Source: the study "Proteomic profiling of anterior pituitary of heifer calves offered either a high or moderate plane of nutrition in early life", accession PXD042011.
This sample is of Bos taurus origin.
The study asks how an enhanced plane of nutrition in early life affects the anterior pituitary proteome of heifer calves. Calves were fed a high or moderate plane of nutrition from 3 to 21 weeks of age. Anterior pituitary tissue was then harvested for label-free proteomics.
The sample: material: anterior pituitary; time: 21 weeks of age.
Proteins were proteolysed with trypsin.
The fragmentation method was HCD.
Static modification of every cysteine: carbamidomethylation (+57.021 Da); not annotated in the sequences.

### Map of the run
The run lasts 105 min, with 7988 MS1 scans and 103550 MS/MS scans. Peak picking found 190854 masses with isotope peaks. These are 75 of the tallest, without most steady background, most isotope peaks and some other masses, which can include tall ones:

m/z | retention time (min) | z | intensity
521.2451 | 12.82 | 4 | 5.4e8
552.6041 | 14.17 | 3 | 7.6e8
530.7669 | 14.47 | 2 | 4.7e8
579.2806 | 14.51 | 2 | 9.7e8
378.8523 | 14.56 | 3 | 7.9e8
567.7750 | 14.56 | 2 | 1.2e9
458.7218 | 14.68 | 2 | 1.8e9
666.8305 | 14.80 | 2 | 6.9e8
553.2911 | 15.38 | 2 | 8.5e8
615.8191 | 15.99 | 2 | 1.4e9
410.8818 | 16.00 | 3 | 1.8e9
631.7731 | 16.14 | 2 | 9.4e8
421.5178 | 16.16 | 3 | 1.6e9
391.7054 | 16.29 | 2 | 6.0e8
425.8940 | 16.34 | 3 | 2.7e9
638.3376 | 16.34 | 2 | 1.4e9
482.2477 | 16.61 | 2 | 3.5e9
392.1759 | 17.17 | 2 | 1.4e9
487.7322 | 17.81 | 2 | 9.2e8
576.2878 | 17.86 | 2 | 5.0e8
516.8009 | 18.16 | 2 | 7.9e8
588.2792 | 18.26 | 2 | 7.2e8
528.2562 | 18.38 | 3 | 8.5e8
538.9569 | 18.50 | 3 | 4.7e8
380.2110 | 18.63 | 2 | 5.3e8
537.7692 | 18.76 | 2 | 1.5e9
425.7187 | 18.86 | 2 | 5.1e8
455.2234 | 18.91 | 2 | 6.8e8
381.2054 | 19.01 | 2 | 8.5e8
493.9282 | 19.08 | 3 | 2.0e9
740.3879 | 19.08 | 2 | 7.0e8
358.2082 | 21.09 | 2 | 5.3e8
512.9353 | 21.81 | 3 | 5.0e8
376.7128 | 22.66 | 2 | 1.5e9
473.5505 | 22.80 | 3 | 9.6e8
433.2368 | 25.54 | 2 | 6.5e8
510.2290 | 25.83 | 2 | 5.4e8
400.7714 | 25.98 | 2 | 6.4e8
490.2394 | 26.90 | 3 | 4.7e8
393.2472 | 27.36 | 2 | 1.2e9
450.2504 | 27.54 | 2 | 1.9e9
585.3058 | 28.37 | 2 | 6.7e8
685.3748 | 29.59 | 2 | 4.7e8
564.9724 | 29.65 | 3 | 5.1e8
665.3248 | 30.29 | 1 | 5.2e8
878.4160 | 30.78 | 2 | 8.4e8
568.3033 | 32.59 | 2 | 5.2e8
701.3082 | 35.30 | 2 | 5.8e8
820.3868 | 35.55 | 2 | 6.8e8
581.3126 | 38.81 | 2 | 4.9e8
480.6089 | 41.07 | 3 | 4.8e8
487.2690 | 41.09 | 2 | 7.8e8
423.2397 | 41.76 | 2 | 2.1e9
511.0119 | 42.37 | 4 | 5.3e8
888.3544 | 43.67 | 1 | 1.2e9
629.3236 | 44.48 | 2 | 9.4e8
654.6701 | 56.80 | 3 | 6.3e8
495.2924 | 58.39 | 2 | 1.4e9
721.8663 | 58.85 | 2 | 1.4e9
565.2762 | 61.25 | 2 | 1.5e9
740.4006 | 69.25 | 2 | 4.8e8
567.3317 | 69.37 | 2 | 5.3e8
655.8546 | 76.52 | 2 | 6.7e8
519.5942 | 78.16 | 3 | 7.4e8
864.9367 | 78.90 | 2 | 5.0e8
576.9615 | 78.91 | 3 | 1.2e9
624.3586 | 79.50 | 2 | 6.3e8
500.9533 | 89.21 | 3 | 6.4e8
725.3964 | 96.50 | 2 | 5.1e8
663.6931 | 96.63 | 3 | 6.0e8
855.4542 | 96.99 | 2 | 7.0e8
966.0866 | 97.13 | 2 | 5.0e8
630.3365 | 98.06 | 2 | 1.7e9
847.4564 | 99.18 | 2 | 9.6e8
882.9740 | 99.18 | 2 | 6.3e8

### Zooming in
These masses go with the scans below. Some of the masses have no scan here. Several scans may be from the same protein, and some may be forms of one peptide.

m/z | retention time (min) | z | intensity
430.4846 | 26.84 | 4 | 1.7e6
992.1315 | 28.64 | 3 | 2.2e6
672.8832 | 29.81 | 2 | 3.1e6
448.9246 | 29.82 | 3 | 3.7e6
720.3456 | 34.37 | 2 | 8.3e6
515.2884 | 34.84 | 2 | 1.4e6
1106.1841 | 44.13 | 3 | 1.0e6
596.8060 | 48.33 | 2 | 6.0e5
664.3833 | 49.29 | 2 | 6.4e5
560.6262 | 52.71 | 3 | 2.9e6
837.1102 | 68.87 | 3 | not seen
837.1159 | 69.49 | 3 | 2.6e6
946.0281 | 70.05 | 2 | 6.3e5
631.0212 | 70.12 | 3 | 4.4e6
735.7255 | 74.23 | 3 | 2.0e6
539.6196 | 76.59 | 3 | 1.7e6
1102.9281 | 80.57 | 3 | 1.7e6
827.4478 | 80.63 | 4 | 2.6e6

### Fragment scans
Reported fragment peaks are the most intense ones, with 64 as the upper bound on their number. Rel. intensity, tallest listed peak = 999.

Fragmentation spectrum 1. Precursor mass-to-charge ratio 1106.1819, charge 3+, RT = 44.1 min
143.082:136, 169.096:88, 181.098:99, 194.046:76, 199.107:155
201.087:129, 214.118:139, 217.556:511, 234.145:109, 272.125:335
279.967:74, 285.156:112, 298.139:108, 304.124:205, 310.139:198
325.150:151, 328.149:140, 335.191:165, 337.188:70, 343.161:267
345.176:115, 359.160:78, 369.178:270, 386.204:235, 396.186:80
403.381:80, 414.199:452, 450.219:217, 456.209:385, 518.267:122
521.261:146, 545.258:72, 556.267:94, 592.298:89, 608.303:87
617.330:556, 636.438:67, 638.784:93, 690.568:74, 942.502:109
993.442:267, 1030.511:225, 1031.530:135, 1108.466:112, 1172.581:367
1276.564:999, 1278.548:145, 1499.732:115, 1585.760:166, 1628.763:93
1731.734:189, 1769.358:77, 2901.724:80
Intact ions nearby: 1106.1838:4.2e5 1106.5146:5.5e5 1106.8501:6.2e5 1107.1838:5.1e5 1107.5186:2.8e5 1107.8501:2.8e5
Explained peaks: 234.145 -> y2 +SK | 335.191 -> y3 +T | 450.219 -> y4 +D | 521.261 -> y5 +A | 592.298 -> y6 +A | 993.442 -> y10 | 1108.466 -> y11 +D | 1276.564 -> y13 +PA | 638.784 -> y13++ | 1731.734 -> y17 | 143.082 -> b2 +AA | 272.125 -> b3 +E | 343.161 -> b4 +A | 414.199 -> b5 +A | 608.303 -> b7 +PP | 1030.511 -> b11 | 1585.760 -> b16 | 325.150 -> b4-H2O | 396.186 -> b5-H2O | 386.204 -> a5 | 169.096 -> internal-AP | 181.098 -> internal-PT-H2O | 199.107 -> internal-PT | 201.087 -> internal-AE | 310.139 -> internal-TEP-H2O | 328.149 -> internal-TEP | 337.188 -> internal-AAPP | 369.178 -> internal-EAAP | 456.209 -> internal-PTEQ | 617.330 -> internal-PPPPEV
Hits:
1. AAEAAPPPPEVPVETEPTEQPADGSEQAADTSK (90%)
From: Cell cycle and apoptosis regulator 2 (CCAR2, E1B9H3)

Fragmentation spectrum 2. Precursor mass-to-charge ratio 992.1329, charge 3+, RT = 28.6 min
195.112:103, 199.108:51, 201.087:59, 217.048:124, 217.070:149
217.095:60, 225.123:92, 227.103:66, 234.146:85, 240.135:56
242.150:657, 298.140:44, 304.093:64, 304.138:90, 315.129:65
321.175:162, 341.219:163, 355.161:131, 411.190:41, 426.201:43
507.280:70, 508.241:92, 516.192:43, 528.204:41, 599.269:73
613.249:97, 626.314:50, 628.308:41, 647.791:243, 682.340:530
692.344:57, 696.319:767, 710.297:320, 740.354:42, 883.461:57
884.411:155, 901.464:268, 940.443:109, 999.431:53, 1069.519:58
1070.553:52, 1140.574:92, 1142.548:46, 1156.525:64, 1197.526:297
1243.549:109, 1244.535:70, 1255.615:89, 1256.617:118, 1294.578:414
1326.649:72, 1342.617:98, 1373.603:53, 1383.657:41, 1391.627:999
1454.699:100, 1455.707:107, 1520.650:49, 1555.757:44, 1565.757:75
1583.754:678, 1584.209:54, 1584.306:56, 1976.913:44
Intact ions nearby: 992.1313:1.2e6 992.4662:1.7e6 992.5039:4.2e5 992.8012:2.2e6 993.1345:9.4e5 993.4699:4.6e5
Explained peaks: 234.146 -> y2 +SK | 321.175 -> y3 +S | 682.340 -> y6 +PTY | 884.411 -> y8 +SD | 999.431 -> y9 +D | 1197.526 -> y11 +PT | 599.269 -> y11++ | 1294.578 -> y12 +P | 647.791 -> y12++ | 1391.627 -> y13 +P | 696.319 -> y13++ | 1520.650 -> y14 +E | 242.150 -> b2 +IQ | 341.219 -> b3 +V | 901.464 -> b8 | 1140.574 -> b11 +PAA | 1255.615 -> b12 +D | 628.308 -> b12++ | 1326.649 -> b13 +A | 1383.657 -> b14 +G | 692.344 -> b14++ | 1454.699 -> b15 +A | 1583.754 -> b16 +E | 1373.603 -> y13-H2O | 225.123 -> b2-NH3 | 626.314 -> b6-H2O | 883.461 -> b8-H2O | 1565.757 -> b16-H2O | 1555.757 -> a16 | 195.112 -> internal-PP | 199.108 -> internal-PT | 201.087 -> internal-AE | 227.103 -> internal-EP | 240.135 -> internal-PAA | 298.140 -> internal-EPA | 315.129 -> internal-ADAG | 355.161 -> internal-PAAD | 411.190 -> internal-PPTD | 508.241 -> internal-PPPTD | 516.192 -> internal-PTDSD | 613.249 -> internal-PPTDSD | 1256.617 -> b12 M+1 | 1455.707 -> b15 M+1
Hits:
1. IQVSSEKEPAADAGAEPPPTDSDPTYSSK (99%)
From: Cell cycle and apoptosis regulator 2 (CCAR2, E1B9H3)

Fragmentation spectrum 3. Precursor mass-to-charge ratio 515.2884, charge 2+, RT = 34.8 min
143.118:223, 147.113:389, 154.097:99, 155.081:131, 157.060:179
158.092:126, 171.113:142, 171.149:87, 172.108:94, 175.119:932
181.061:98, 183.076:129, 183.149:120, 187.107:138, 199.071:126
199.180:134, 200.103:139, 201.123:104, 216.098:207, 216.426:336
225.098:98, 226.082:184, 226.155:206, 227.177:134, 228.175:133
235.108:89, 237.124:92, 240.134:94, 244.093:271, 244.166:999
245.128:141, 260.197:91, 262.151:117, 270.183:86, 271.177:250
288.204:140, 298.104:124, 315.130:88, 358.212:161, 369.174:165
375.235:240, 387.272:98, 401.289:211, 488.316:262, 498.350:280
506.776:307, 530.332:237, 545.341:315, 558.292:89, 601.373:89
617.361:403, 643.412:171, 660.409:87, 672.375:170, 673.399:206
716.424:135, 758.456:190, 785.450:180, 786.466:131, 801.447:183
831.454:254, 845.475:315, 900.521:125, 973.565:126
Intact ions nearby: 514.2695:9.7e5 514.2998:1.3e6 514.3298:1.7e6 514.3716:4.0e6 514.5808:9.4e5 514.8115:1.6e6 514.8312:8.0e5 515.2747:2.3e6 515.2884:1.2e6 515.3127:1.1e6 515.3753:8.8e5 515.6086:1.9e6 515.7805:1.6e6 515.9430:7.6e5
Explained peaks: 175.119 -> y1 +R | 375.235 -> y3 +VT | 488.316 -> y4 +L | 545.341 -> y5 +G | 673.399 -> y6 +Q | 900.521 -> y8 +NL | 244.093 -> b2 +EN | 158.092 -> y1-NH3 | 358.212 -> y3-NH3 | 226.082 -> b2-H2O | 216.098 -> a2 | 506.776 -> precursor-NH3++ | 270.183 -> internal-GLV
Hits:
1. ENLQGLVTR (99%)
From: Angiopoietin-1 (ANGPT1, O18920)
Likely interfering peptide: NEAQQKSDLELLR (3+), giving 288.204 -> y2 | 315.130 -> b3 | 401.289 -> y3 | 530.332 -> y4 | 643.412 -> y5 | 845.475 -> y7 | 973.565 -> y8

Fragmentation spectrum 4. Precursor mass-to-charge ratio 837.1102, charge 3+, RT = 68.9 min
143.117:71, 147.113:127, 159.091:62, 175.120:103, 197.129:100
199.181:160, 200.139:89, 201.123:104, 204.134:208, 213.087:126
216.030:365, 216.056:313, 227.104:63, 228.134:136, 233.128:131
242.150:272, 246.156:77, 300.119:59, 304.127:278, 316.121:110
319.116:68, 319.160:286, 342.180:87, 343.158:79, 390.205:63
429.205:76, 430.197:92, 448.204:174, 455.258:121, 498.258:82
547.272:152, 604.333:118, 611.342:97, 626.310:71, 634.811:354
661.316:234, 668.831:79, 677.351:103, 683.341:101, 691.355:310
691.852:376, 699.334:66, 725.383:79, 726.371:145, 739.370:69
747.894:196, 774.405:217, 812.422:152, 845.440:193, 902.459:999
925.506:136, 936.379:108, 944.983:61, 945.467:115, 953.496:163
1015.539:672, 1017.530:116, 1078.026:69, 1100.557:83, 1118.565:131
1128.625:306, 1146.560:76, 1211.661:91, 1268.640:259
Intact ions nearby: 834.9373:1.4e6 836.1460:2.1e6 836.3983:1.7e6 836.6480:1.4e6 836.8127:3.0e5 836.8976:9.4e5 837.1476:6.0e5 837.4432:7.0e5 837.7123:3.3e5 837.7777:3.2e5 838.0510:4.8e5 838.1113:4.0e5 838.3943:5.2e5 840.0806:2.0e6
Explained peaks: 147.113 -> y1 +K | 204.134 -> y2 +G | 319.160 -> y3 +N[Deamidated] | 448.204 -> y4 +E | 547.272 -> y5 +V | 661.316 -> y6 +N | 774.405 -> y7 +I | 845.440 -> y8 +A | 902.459 -> y9 +G | 1015.539 -> y10 +I | 1128.625 -> y11 +L | 498.258 -> b4 | 611.342 -> b5 +L | 726.371 -> b6 +D | 953.496 -> b8 +NI | 634.811 -> b11++ +SNN | 691.355 -> b12++ +L | 747.894 -> b13++ +L | 430.197 -> y4-H2O | 925.506 -> a8 | 200.139 -> internal-NI-CO | 201.123 -> internal-IS | 228.134 -> internal-NI | 242.150 -> internal-IGA | 342.180 -> internal-NNL | 455.258 -> internal-NNLL | 691.852 -> b12++ M+1
Hits:
1. FRGHLDNISNNLLIGAINVEN[Deamidated]GK (99%)
From: Aconitate hydratase, mitochondrial (ACO2, P20004)

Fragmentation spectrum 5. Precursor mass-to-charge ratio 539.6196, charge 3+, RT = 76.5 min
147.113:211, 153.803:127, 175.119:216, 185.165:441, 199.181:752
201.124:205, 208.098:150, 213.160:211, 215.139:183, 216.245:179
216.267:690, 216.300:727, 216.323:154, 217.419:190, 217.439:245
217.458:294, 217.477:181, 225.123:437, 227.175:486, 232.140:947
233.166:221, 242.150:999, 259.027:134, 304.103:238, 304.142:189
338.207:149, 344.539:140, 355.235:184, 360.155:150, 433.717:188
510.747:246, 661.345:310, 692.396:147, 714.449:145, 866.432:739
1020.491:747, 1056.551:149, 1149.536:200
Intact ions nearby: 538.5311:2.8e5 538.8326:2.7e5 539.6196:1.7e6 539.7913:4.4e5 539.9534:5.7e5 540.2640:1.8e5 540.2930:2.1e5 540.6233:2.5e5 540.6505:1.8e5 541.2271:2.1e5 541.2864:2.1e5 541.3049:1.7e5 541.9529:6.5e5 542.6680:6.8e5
Explained peaks: 175.119 -> y1 +R | 232.140 -> y2 +G | 661.345 -> y5 +KWD | 1020.491 -> y8 +PFD | 510.747 -> y8++ | 1149.536 -> y9 +E | 242.150 -> b2 +LQ | 355.235 -> b3 +L | 225.123 -> b2-NH3 | 338.207 -> b3-NH3 | 360.155 -> internal-PFD
Hits:
1. LQLLEPFDKWDGR (99%)
From: Aconitate hydratase, mitochondrial (ACO2, P20004)

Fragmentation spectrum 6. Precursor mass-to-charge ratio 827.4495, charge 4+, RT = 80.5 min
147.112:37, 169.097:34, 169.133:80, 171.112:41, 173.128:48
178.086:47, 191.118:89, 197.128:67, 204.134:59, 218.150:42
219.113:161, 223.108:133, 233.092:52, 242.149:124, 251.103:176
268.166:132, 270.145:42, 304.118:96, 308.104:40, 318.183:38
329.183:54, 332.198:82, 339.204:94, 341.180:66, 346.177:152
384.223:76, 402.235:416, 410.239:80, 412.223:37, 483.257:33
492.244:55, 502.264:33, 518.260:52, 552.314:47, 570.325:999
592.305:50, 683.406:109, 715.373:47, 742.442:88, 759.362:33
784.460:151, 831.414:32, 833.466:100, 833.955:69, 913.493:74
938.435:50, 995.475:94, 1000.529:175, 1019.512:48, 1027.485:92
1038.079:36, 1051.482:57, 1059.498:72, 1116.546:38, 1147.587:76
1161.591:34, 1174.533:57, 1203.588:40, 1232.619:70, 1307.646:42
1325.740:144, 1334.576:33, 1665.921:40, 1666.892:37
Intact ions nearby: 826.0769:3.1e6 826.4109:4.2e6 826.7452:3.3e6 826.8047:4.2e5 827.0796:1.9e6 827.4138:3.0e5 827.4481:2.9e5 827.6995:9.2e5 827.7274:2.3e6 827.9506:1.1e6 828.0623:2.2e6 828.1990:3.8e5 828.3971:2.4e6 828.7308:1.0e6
Explained peaks: 147.112 -> y1 +K | 218.150 -> y2 +A | 742.442 -> y7 | 410.239 -> y13+++ | 1325.740 -> y14 +P | 1665.921 -> y18 | 833.466 -> y18++ | 1038.079 -> y23++ | 219.113 -> b2 +AF | 332.198 -> b3 +L | 518.260 -> b5 +AD | 1019.512 -> b10 | 1161.591 -> b12 +AA | 1232.619 -> b13 +A | 329.183 -> y3-H2O | 570.325 -> y12-H2O++ | 191.118 -> a2 | 242.149 -> internal-VAA | 268.166 -> internal-APV | 270.145 -> internal-APT | 318.183 -> internal-AFV | 339.204 -> internal-AAPV | 341.180 -> internal-AAPT | 502.264 -> internal-PSAFV
Hits:
1. AFLADPSAFVAAAPVAAAPTAAPAATTAAPAKVEAK (90%)
From: a variant or close relative of Large ribosomal subunit protein uL10 (RPLP0, Q95140)

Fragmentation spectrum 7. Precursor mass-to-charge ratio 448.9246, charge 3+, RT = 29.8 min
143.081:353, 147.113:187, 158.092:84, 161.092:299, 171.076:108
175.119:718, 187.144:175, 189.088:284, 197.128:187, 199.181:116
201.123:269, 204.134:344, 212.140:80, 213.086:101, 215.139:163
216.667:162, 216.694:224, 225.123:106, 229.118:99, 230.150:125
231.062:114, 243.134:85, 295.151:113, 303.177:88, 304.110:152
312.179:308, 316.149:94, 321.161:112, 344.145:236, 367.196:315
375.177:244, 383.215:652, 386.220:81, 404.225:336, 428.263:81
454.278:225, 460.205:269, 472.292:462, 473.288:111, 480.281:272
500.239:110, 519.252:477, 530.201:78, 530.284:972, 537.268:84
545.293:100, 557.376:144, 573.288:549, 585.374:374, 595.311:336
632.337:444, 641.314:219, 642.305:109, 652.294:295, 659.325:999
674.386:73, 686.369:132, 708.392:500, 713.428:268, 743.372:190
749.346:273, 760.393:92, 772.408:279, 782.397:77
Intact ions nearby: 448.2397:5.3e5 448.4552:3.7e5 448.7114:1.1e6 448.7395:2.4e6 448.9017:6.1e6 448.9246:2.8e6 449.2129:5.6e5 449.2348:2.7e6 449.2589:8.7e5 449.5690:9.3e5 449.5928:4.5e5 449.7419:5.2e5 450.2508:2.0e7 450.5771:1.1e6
Explained peaks: 175.119 -> y1 +R | 303.177 -> y2 +Q | 404.225 -> y3 +T | 519.252 -> y4 +D | 632.337 -> y5 +L | 760.393 -> y6 +Q | 472.292 -> b4 | 585.374 -> b5 +L | 713.428 -> b6 +Q | 158.092 -> y1-NH3 | 743.372 -> y6-NH3 | 454.278 -> b4-H2O | 557.376 -> a5
Hits:
1. RLTTLQLDTQR (99%)
From: Cell cycle and apoptosis regulator 2 (CCAR2, E1B9H3)
Likely interfering peptide: TKDDIIEFAHR (3+), giving 230.150 -> b2 | 312.179 -> y2 | 383.215 -> y3 | 460.205 -> b4 | 530.284 -> y4 | 573.288 -> b5 | 659.325 -> y5 | 686.369 -> b6 | 772.408 -> y6

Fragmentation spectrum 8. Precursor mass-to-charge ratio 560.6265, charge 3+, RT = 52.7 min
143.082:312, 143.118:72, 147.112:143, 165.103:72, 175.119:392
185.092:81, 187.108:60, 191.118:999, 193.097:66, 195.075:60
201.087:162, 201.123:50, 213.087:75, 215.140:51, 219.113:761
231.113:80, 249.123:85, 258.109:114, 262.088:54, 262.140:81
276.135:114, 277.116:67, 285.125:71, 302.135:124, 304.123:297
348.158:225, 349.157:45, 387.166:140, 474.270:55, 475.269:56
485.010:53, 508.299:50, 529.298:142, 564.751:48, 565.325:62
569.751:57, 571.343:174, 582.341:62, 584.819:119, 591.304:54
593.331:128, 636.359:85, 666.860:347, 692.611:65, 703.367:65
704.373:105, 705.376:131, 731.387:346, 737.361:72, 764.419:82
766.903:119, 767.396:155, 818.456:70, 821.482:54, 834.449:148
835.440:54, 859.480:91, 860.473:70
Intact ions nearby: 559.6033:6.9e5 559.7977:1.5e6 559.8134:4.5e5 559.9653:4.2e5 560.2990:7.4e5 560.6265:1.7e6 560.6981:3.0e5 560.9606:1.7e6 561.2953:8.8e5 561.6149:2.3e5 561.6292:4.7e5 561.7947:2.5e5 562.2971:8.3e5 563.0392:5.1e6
Explained peaks: 175.119 -> y1 +R | 582.341 -> y5 | 529.298 -> y9++ | 593.331 -> y10++ +Q | 666.860 -> y11++ +F | 731.387 -> y12++ +E | 766.903 -> y13++ +A | 219.113 -> b2 +FA | 348.158 -> b3 +E | 508.299 -> y4-NH3 | 565.325 -> y5-NH3 | 636.359 -> y6-NH3 | 764.419 -> y7-NH3 | 584.819 -> y10-NH3++ | 191.118 -> a2 | 201.087 -> internal-AE | 249.123 -> internal-EF-CO | 276.135 -> internal-FQ | 277.116 -> internal-EF
Hits:
1. FAEFQYLQAGPPRR (99%)
From: Cell cycle and apoptosis regulator 2 (CCAR2, E1B9H3)

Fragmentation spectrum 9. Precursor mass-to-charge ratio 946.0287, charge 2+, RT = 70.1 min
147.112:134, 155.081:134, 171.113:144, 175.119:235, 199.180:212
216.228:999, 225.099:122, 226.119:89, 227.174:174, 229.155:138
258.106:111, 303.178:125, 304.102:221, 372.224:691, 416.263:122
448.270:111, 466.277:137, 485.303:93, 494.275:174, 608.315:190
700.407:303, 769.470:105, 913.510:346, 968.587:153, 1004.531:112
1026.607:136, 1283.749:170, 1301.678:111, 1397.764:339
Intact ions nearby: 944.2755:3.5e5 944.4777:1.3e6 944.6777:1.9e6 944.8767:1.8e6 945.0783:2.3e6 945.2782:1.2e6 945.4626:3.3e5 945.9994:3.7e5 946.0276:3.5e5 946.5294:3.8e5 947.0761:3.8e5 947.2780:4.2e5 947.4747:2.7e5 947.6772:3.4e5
Explained peaks: 175.119 -> y1 +R | 303.178 -> y2 +Q | 416.263 -> y3 +L | 700.407 -> y6 +GNL | 913.510 -> y8 +NV | 1026.607 -> y9 +I | 1283.749 -> y12 +GSL | 1397.764 -> y13 +N | 171.113 -> b2 +GL | 494.275 -> b5 +VSH | 608.315 -> b6 +N | 466.277 -> a5
Hits:
1. GLVSHNGSLINVGNLLQR (99%)
From: Cell cycle and apoptosis regulator 2 (CCAR2, E1B9H3)

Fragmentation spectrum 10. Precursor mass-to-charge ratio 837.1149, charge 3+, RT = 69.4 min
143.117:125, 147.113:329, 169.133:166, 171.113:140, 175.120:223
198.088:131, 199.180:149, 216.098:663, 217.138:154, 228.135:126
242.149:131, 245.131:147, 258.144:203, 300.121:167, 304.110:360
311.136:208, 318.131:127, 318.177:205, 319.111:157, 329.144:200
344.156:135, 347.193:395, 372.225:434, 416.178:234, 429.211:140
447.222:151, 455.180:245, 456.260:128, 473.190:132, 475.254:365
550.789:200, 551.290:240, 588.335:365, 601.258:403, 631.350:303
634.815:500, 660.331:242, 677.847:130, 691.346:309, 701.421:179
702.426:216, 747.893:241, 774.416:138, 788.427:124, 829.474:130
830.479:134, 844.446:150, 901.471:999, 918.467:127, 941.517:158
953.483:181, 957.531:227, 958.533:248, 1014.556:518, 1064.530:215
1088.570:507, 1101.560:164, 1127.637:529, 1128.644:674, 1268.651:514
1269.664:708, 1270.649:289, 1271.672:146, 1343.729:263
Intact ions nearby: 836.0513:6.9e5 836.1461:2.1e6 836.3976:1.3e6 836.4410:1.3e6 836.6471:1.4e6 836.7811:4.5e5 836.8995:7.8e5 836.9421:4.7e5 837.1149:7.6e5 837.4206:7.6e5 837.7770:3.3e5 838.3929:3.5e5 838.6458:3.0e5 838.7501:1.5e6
Explained peaks: 147.113 -> y1 +K | 318.177 -> y3 +NG | 447.222 -> y4 +E | 660.331 -> y6 +NV | 844.446 -> y8 +AI | 901.471 -> y9 +G | 1014.556 -> y10 +I | 1127.637 -> y11 +L | 953.483 -> b8 | 634.815 -> b11++ +SNN | 691.346 -> b12++ +L | 747.893 -> b13++ +L | 429.211 -> y4-H2O | 242.149 -> internal-IGA | 1128.644 -> y11 M+1
Hits:
1. FRGHLDNISNNLLIGAINVENGK selected as M+1 (90%)
From: Aconitate hydratase, mitochondrial (ACO2, P20004)

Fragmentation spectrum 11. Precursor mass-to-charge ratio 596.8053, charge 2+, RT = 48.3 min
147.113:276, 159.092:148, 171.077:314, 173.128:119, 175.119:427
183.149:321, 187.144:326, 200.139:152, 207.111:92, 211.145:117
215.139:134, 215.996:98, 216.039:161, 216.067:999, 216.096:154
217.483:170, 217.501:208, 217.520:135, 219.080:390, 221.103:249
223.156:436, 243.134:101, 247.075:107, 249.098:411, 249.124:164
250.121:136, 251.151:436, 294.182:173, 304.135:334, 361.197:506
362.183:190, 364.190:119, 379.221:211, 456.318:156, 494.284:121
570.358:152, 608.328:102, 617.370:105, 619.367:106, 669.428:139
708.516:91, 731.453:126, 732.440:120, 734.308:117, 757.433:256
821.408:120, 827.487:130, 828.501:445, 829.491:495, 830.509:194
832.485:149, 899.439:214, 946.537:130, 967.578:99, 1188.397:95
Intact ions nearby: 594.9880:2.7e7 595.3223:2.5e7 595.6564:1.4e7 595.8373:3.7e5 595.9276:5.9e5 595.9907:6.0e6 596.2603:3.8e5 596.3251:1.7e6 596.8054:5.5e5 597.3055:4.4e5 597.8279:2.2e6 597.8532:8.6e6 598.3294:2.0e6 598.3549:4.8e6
Explained peaks: 147.113 -> y1 +K | 456.318 -> y4 +PVI | 570.358 -> y5 +N | 669.428 -> y6 +V | 832.485 -> y7 +Y | 946.537 -> y8 +N | 247.075 -> b2 +DM | 219.080 -> a2
Hits:
1. DMNYVNPVIK (90%)
From: Complement C5 (C5, F1MY85)

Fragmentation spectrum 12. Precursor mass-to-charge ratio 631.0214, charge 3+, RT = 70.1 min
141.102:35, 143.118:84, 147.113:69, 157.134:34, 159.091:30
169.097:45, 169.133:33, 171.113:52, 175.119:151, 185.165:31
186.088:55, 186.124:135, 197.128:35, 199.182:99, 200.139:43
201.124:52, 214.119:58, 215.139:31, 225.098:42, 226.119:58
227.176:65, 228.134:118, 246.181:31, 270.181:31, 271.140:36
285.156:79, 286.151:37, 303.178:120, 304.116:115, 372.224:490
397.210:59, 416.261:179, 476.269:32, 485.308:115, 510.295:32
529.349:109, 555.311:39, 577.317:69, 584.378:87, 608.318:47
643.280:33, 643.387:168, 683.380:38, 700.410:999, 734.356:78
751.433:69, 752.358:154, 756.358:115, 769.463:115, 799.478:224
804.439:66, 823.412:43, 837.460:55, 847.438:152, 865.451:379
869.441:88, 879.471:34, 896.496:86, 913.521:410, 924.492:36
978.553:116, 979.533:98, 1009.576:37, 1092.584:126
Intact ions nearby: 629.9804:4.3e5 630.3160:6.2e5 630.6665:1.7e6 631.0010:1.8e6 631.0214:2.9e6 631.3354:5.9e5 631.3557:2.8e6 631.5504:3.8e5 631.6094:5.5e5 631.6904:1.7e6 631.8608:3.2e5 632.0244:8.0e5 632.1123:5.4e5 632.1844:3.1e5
The same neutral mass as scan 9, in a different charge state and at about the same time. Shared peaks include that scan's b2, b6, y1, y2, y3, y6 and y8.
Explained peaks: 175.119 -> y1 +R | 303.178 -> y2 +Q | 416.261 -> y3 +L | 529.349 -> y4 +L | 643.387 -> y5 +N | 700.410 -> y6 +G | 799.478 -> y7 +V | 913.521 -> y8 +N | 171.113 -> b2 +GL | 270.181 -> b3 +V | 608.318 -> b6 +SHN | 865.451 -> b9 +GSL | 1092.584 -> b11 +IN | 286.151 -> y2-NH3 | 683.380 -> y6-NH3 | 896.496 -> y8-NH3 | 1009.576 -> y9-NH3 | 734.356 -> b8-H2O | 847.438 -> b9-H2O | 143.118 -> a2 | 837.460 -> a9 | 186.124 -> internal-NV-CO | 199.182 -> internal-LI-CO | 200.139 -> internal-IN-CO | 201.124 -> internal-SL | 214.119 -> internal-NV | 225.098 -> internal-SH | 227.176 -> internal-LI | 228.134 -> internal-IN | 271.140 -> internal-NVG | 285.156 -> internal-GNL
Hits:
1. GLVSHNGSLINVGNLLQR (99%)
From: Cell cycle and apoptosis regulator 2 (CCAR2, E1B9H3)
Likely interfering peptide: APLDIPVPDPVK (2+), giving 147.113 -> y1 | 169.097 -> b2 | 246.181 -> y2 | 397.210 -> b4 | 510.295 -> b5 | 555.311 -> y5 | 751.433 -> y7

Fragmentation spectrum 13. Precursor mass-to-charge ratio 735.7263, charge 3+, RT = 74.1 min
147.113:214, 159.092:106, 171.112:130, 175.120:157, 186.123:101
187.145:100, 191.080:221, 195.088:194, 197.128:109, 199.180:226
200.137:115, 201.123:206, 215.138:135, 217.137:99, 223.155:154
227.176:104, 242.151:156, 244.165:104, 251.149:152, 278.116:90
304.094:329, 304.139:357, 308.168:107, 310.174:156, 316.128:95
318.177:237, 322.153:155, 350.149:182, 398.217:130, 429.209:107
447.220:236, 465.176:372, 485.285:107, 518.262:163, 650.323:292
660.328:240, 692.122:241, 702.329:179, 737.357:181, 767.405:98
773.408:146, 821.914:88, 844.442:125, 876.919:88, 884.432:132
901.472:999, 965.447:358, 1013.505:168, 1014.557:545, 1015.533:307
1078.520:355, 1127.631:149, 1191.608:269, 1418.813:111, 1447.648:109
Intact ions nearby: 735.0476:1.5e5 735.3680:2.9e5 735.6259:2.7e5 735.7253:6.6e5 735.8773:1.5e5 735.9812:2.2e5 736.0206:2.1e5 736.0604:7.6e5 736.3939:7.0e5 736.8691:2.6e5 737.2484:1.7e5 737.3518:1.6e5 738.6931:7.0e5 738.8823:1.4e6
Explained peaks: 147.113 -> y1 +K | 318.177 -> y3 +NG | 447.220 -> y4 +E | 660.328 -> y6 +NV | 773.408 -> y7 +I | 844.442 -> y8 +A | 901.472 -> y9 +G | 1014.557 -> y10 +I | 1127.631 -> y11 +L | 195.088 -> b2 +GH | 308.168 -> b3 +L | 650.323 -> b6 +DNI | 737.357 -> b7 +S | 965.447 -> b9 +NN | 1078.520 -> b10 +L | 1191.608 -> b11 +L | 186.123 -> y2-H2O | 429.209 -> y4-H2O | 322.153 -> y6-NH3++ | 884.432 -> y9-NH3 | 171.112 -> internal-IG | 199.180 -> internal-LL-CO | 201.123 -> internal-IS | 223.155 -> internal-HL-CO | 227.176 -> internal-LL | 242.151 -> internal-IGA | 251.149 -> internal-HL
Hits:
1. GHLDNISNNLLIGAINVENGK (99%)
From: Aconitate hydratase, mitochondrial (ACO2, P20004)

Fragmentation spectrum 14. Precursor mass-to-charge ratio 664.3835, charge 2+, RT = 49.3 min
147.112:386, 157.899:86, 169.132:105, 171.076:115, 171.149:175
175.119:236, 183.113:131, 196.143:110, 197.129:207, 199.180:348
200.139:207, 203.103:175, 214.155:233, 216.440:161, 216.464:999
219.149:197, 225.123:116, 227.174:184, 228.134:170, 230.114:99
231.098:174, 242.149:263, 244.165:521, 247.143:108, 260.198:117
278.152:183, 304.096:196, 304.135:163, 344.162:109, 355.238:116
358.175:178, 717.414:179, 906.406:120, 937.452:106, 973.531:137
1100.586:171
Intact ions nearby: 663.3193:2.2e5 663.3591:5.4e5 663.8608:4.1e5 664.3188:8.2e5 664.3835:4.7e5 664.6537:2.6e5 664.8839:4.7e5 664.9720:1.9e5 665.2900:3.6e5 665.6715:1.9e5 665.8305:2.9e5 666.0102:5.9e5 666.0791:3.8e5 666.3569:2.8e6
Explained peaks: 147.112 -> y1 +K | 260.198 -> y2 +L | 717.414 -> y6 | 973.531 -> y8 +QQ | 242.149 -> b2 +QL | 355.238 -> b3 +L | 225.123 -> b2-NH3 | 214.155 -> a2
Hits:
1. QLLQQTNEILK (99%)
From: Angiopoietin-1 (ANGPT1, O18920)

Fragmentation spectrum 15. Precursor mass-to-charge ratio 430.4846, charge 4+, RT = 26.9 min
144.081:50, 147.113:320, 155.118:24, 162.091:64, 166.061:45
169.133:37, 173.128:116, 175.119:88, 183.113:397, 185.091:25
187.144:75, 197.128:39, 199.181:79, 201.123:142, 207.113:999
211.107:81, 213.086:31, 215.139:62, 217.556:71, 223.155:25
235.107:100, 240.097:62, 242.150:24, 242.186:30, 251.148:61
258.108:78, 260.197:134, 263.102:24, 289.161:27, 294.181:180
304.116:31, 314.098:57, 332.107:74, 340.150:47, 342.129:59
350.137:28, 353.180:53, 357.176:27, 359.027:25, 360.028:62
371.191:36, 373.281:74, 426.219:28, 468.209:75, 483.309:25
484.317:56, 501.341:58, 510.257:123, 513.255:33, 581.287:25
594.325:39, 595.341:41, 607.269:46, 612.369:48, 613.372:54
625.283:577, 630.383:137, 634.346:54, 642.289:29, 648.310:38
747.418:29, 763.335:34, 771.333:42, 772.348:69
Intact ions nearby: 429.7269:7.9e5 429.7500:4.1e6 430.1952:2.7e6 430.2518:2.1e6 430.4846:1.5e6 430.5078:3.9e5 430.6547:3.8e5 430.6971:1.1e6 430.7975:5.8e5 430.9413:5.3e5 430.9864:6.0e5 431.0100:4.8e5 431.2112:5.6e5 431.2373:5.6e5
Explained peaks: 175.119 -> y1 +R | 289.161 -> y2 +N | 426.219 -> y3 +H | 513.255 -> y4 +S | 642.289 -> y5 +E | 771.333 -> y6 +E | 251.148 -> b2 +IH | 594.325 -> b5 +TLE | 223.155 -> a2
Hits:
1. IHTLELKLEESHNR (90%)
From: Cell cycle and apoptosis regulator 2 (CCAR2, E1B9H3)

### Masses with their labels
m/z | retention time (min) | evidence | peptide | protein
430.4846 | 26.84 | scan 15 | IHTLELKLEESHNR | CCAR2
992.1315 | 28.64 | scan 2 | IQVSSEKEPAADAGAEPPPTDSDPTYSSK | CCAR2
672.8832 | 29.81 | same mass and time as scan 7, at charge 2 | RLTTLQLDTQR | CCAR2
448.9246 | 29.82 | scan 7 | RLTTLQLDTQR | CCAR2
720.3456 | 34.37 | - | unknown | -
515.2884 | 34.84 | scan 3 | ENLQGLVTR | ANGPT1
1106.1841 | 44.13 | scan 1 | AAEAAPPPPEVPVETEPTEQPADGSEQAADTSK | CCAR2
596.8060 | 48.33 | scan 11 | DMNYVNPVIK | Complement C5 (F1MY85)
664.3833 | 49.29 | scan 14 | QLLQQTNEILK | ANGPT1
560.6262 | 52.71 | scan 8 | FAEFQYLQAGPPRR | CCAR2
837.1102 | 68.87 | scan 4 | FRGHLDNISNNLLIGAINVEN[Deamidated]GK | ACO2
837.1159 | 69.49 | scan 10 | FRGHLDNISNNLLIGAINVENGK selected as M+1 | ACO2
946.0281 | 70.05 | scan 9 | GLVSHNGSLINVGNLLQR | CCAR2
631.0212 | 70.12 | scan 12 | GLVSHNGSLINVGNLLQR | CCAR2
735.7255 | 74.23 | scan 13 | GHLDNISNNLLIGAINVENGK | ACO2
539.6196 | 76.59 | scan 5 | LQLLEPFDKWDGR | ACO2
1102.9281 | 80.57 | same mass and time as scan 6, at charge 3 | AFLADPSAFVAAAPVAAAPTAAPAATTAAPAKVEAK | a variant or close relative of RPLP0
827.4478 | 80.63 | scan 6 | AFLADPSAFVAAAPVAAAPTAAPAATTAAPAKVEAK | a variant or close relative of RPLP0

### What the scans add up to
- Scans 1, 2, 7, 8, 9, 12 and 15: 6 peptides of Cell cycle and apoptosis regulator 2 (CCAR2, E1B9H3). These scans cover residues 281-309, 405-418, 447-479, 794-811, 826-839 and 888-898 of its 916 residues.
- Scans 3 and 14: 2 peptides of Angiopoietin-1 (ANGPT1, O18920). These scans cover residues 176-186 and 217-225 of its 497 residues.
- Scans 4, 5, 10 and 13: 3 peptides of Aconitate hydratase, mitochondrial (ACO2, P20004). These scans cover residues 565-577 and 606-628 of its 780 residues.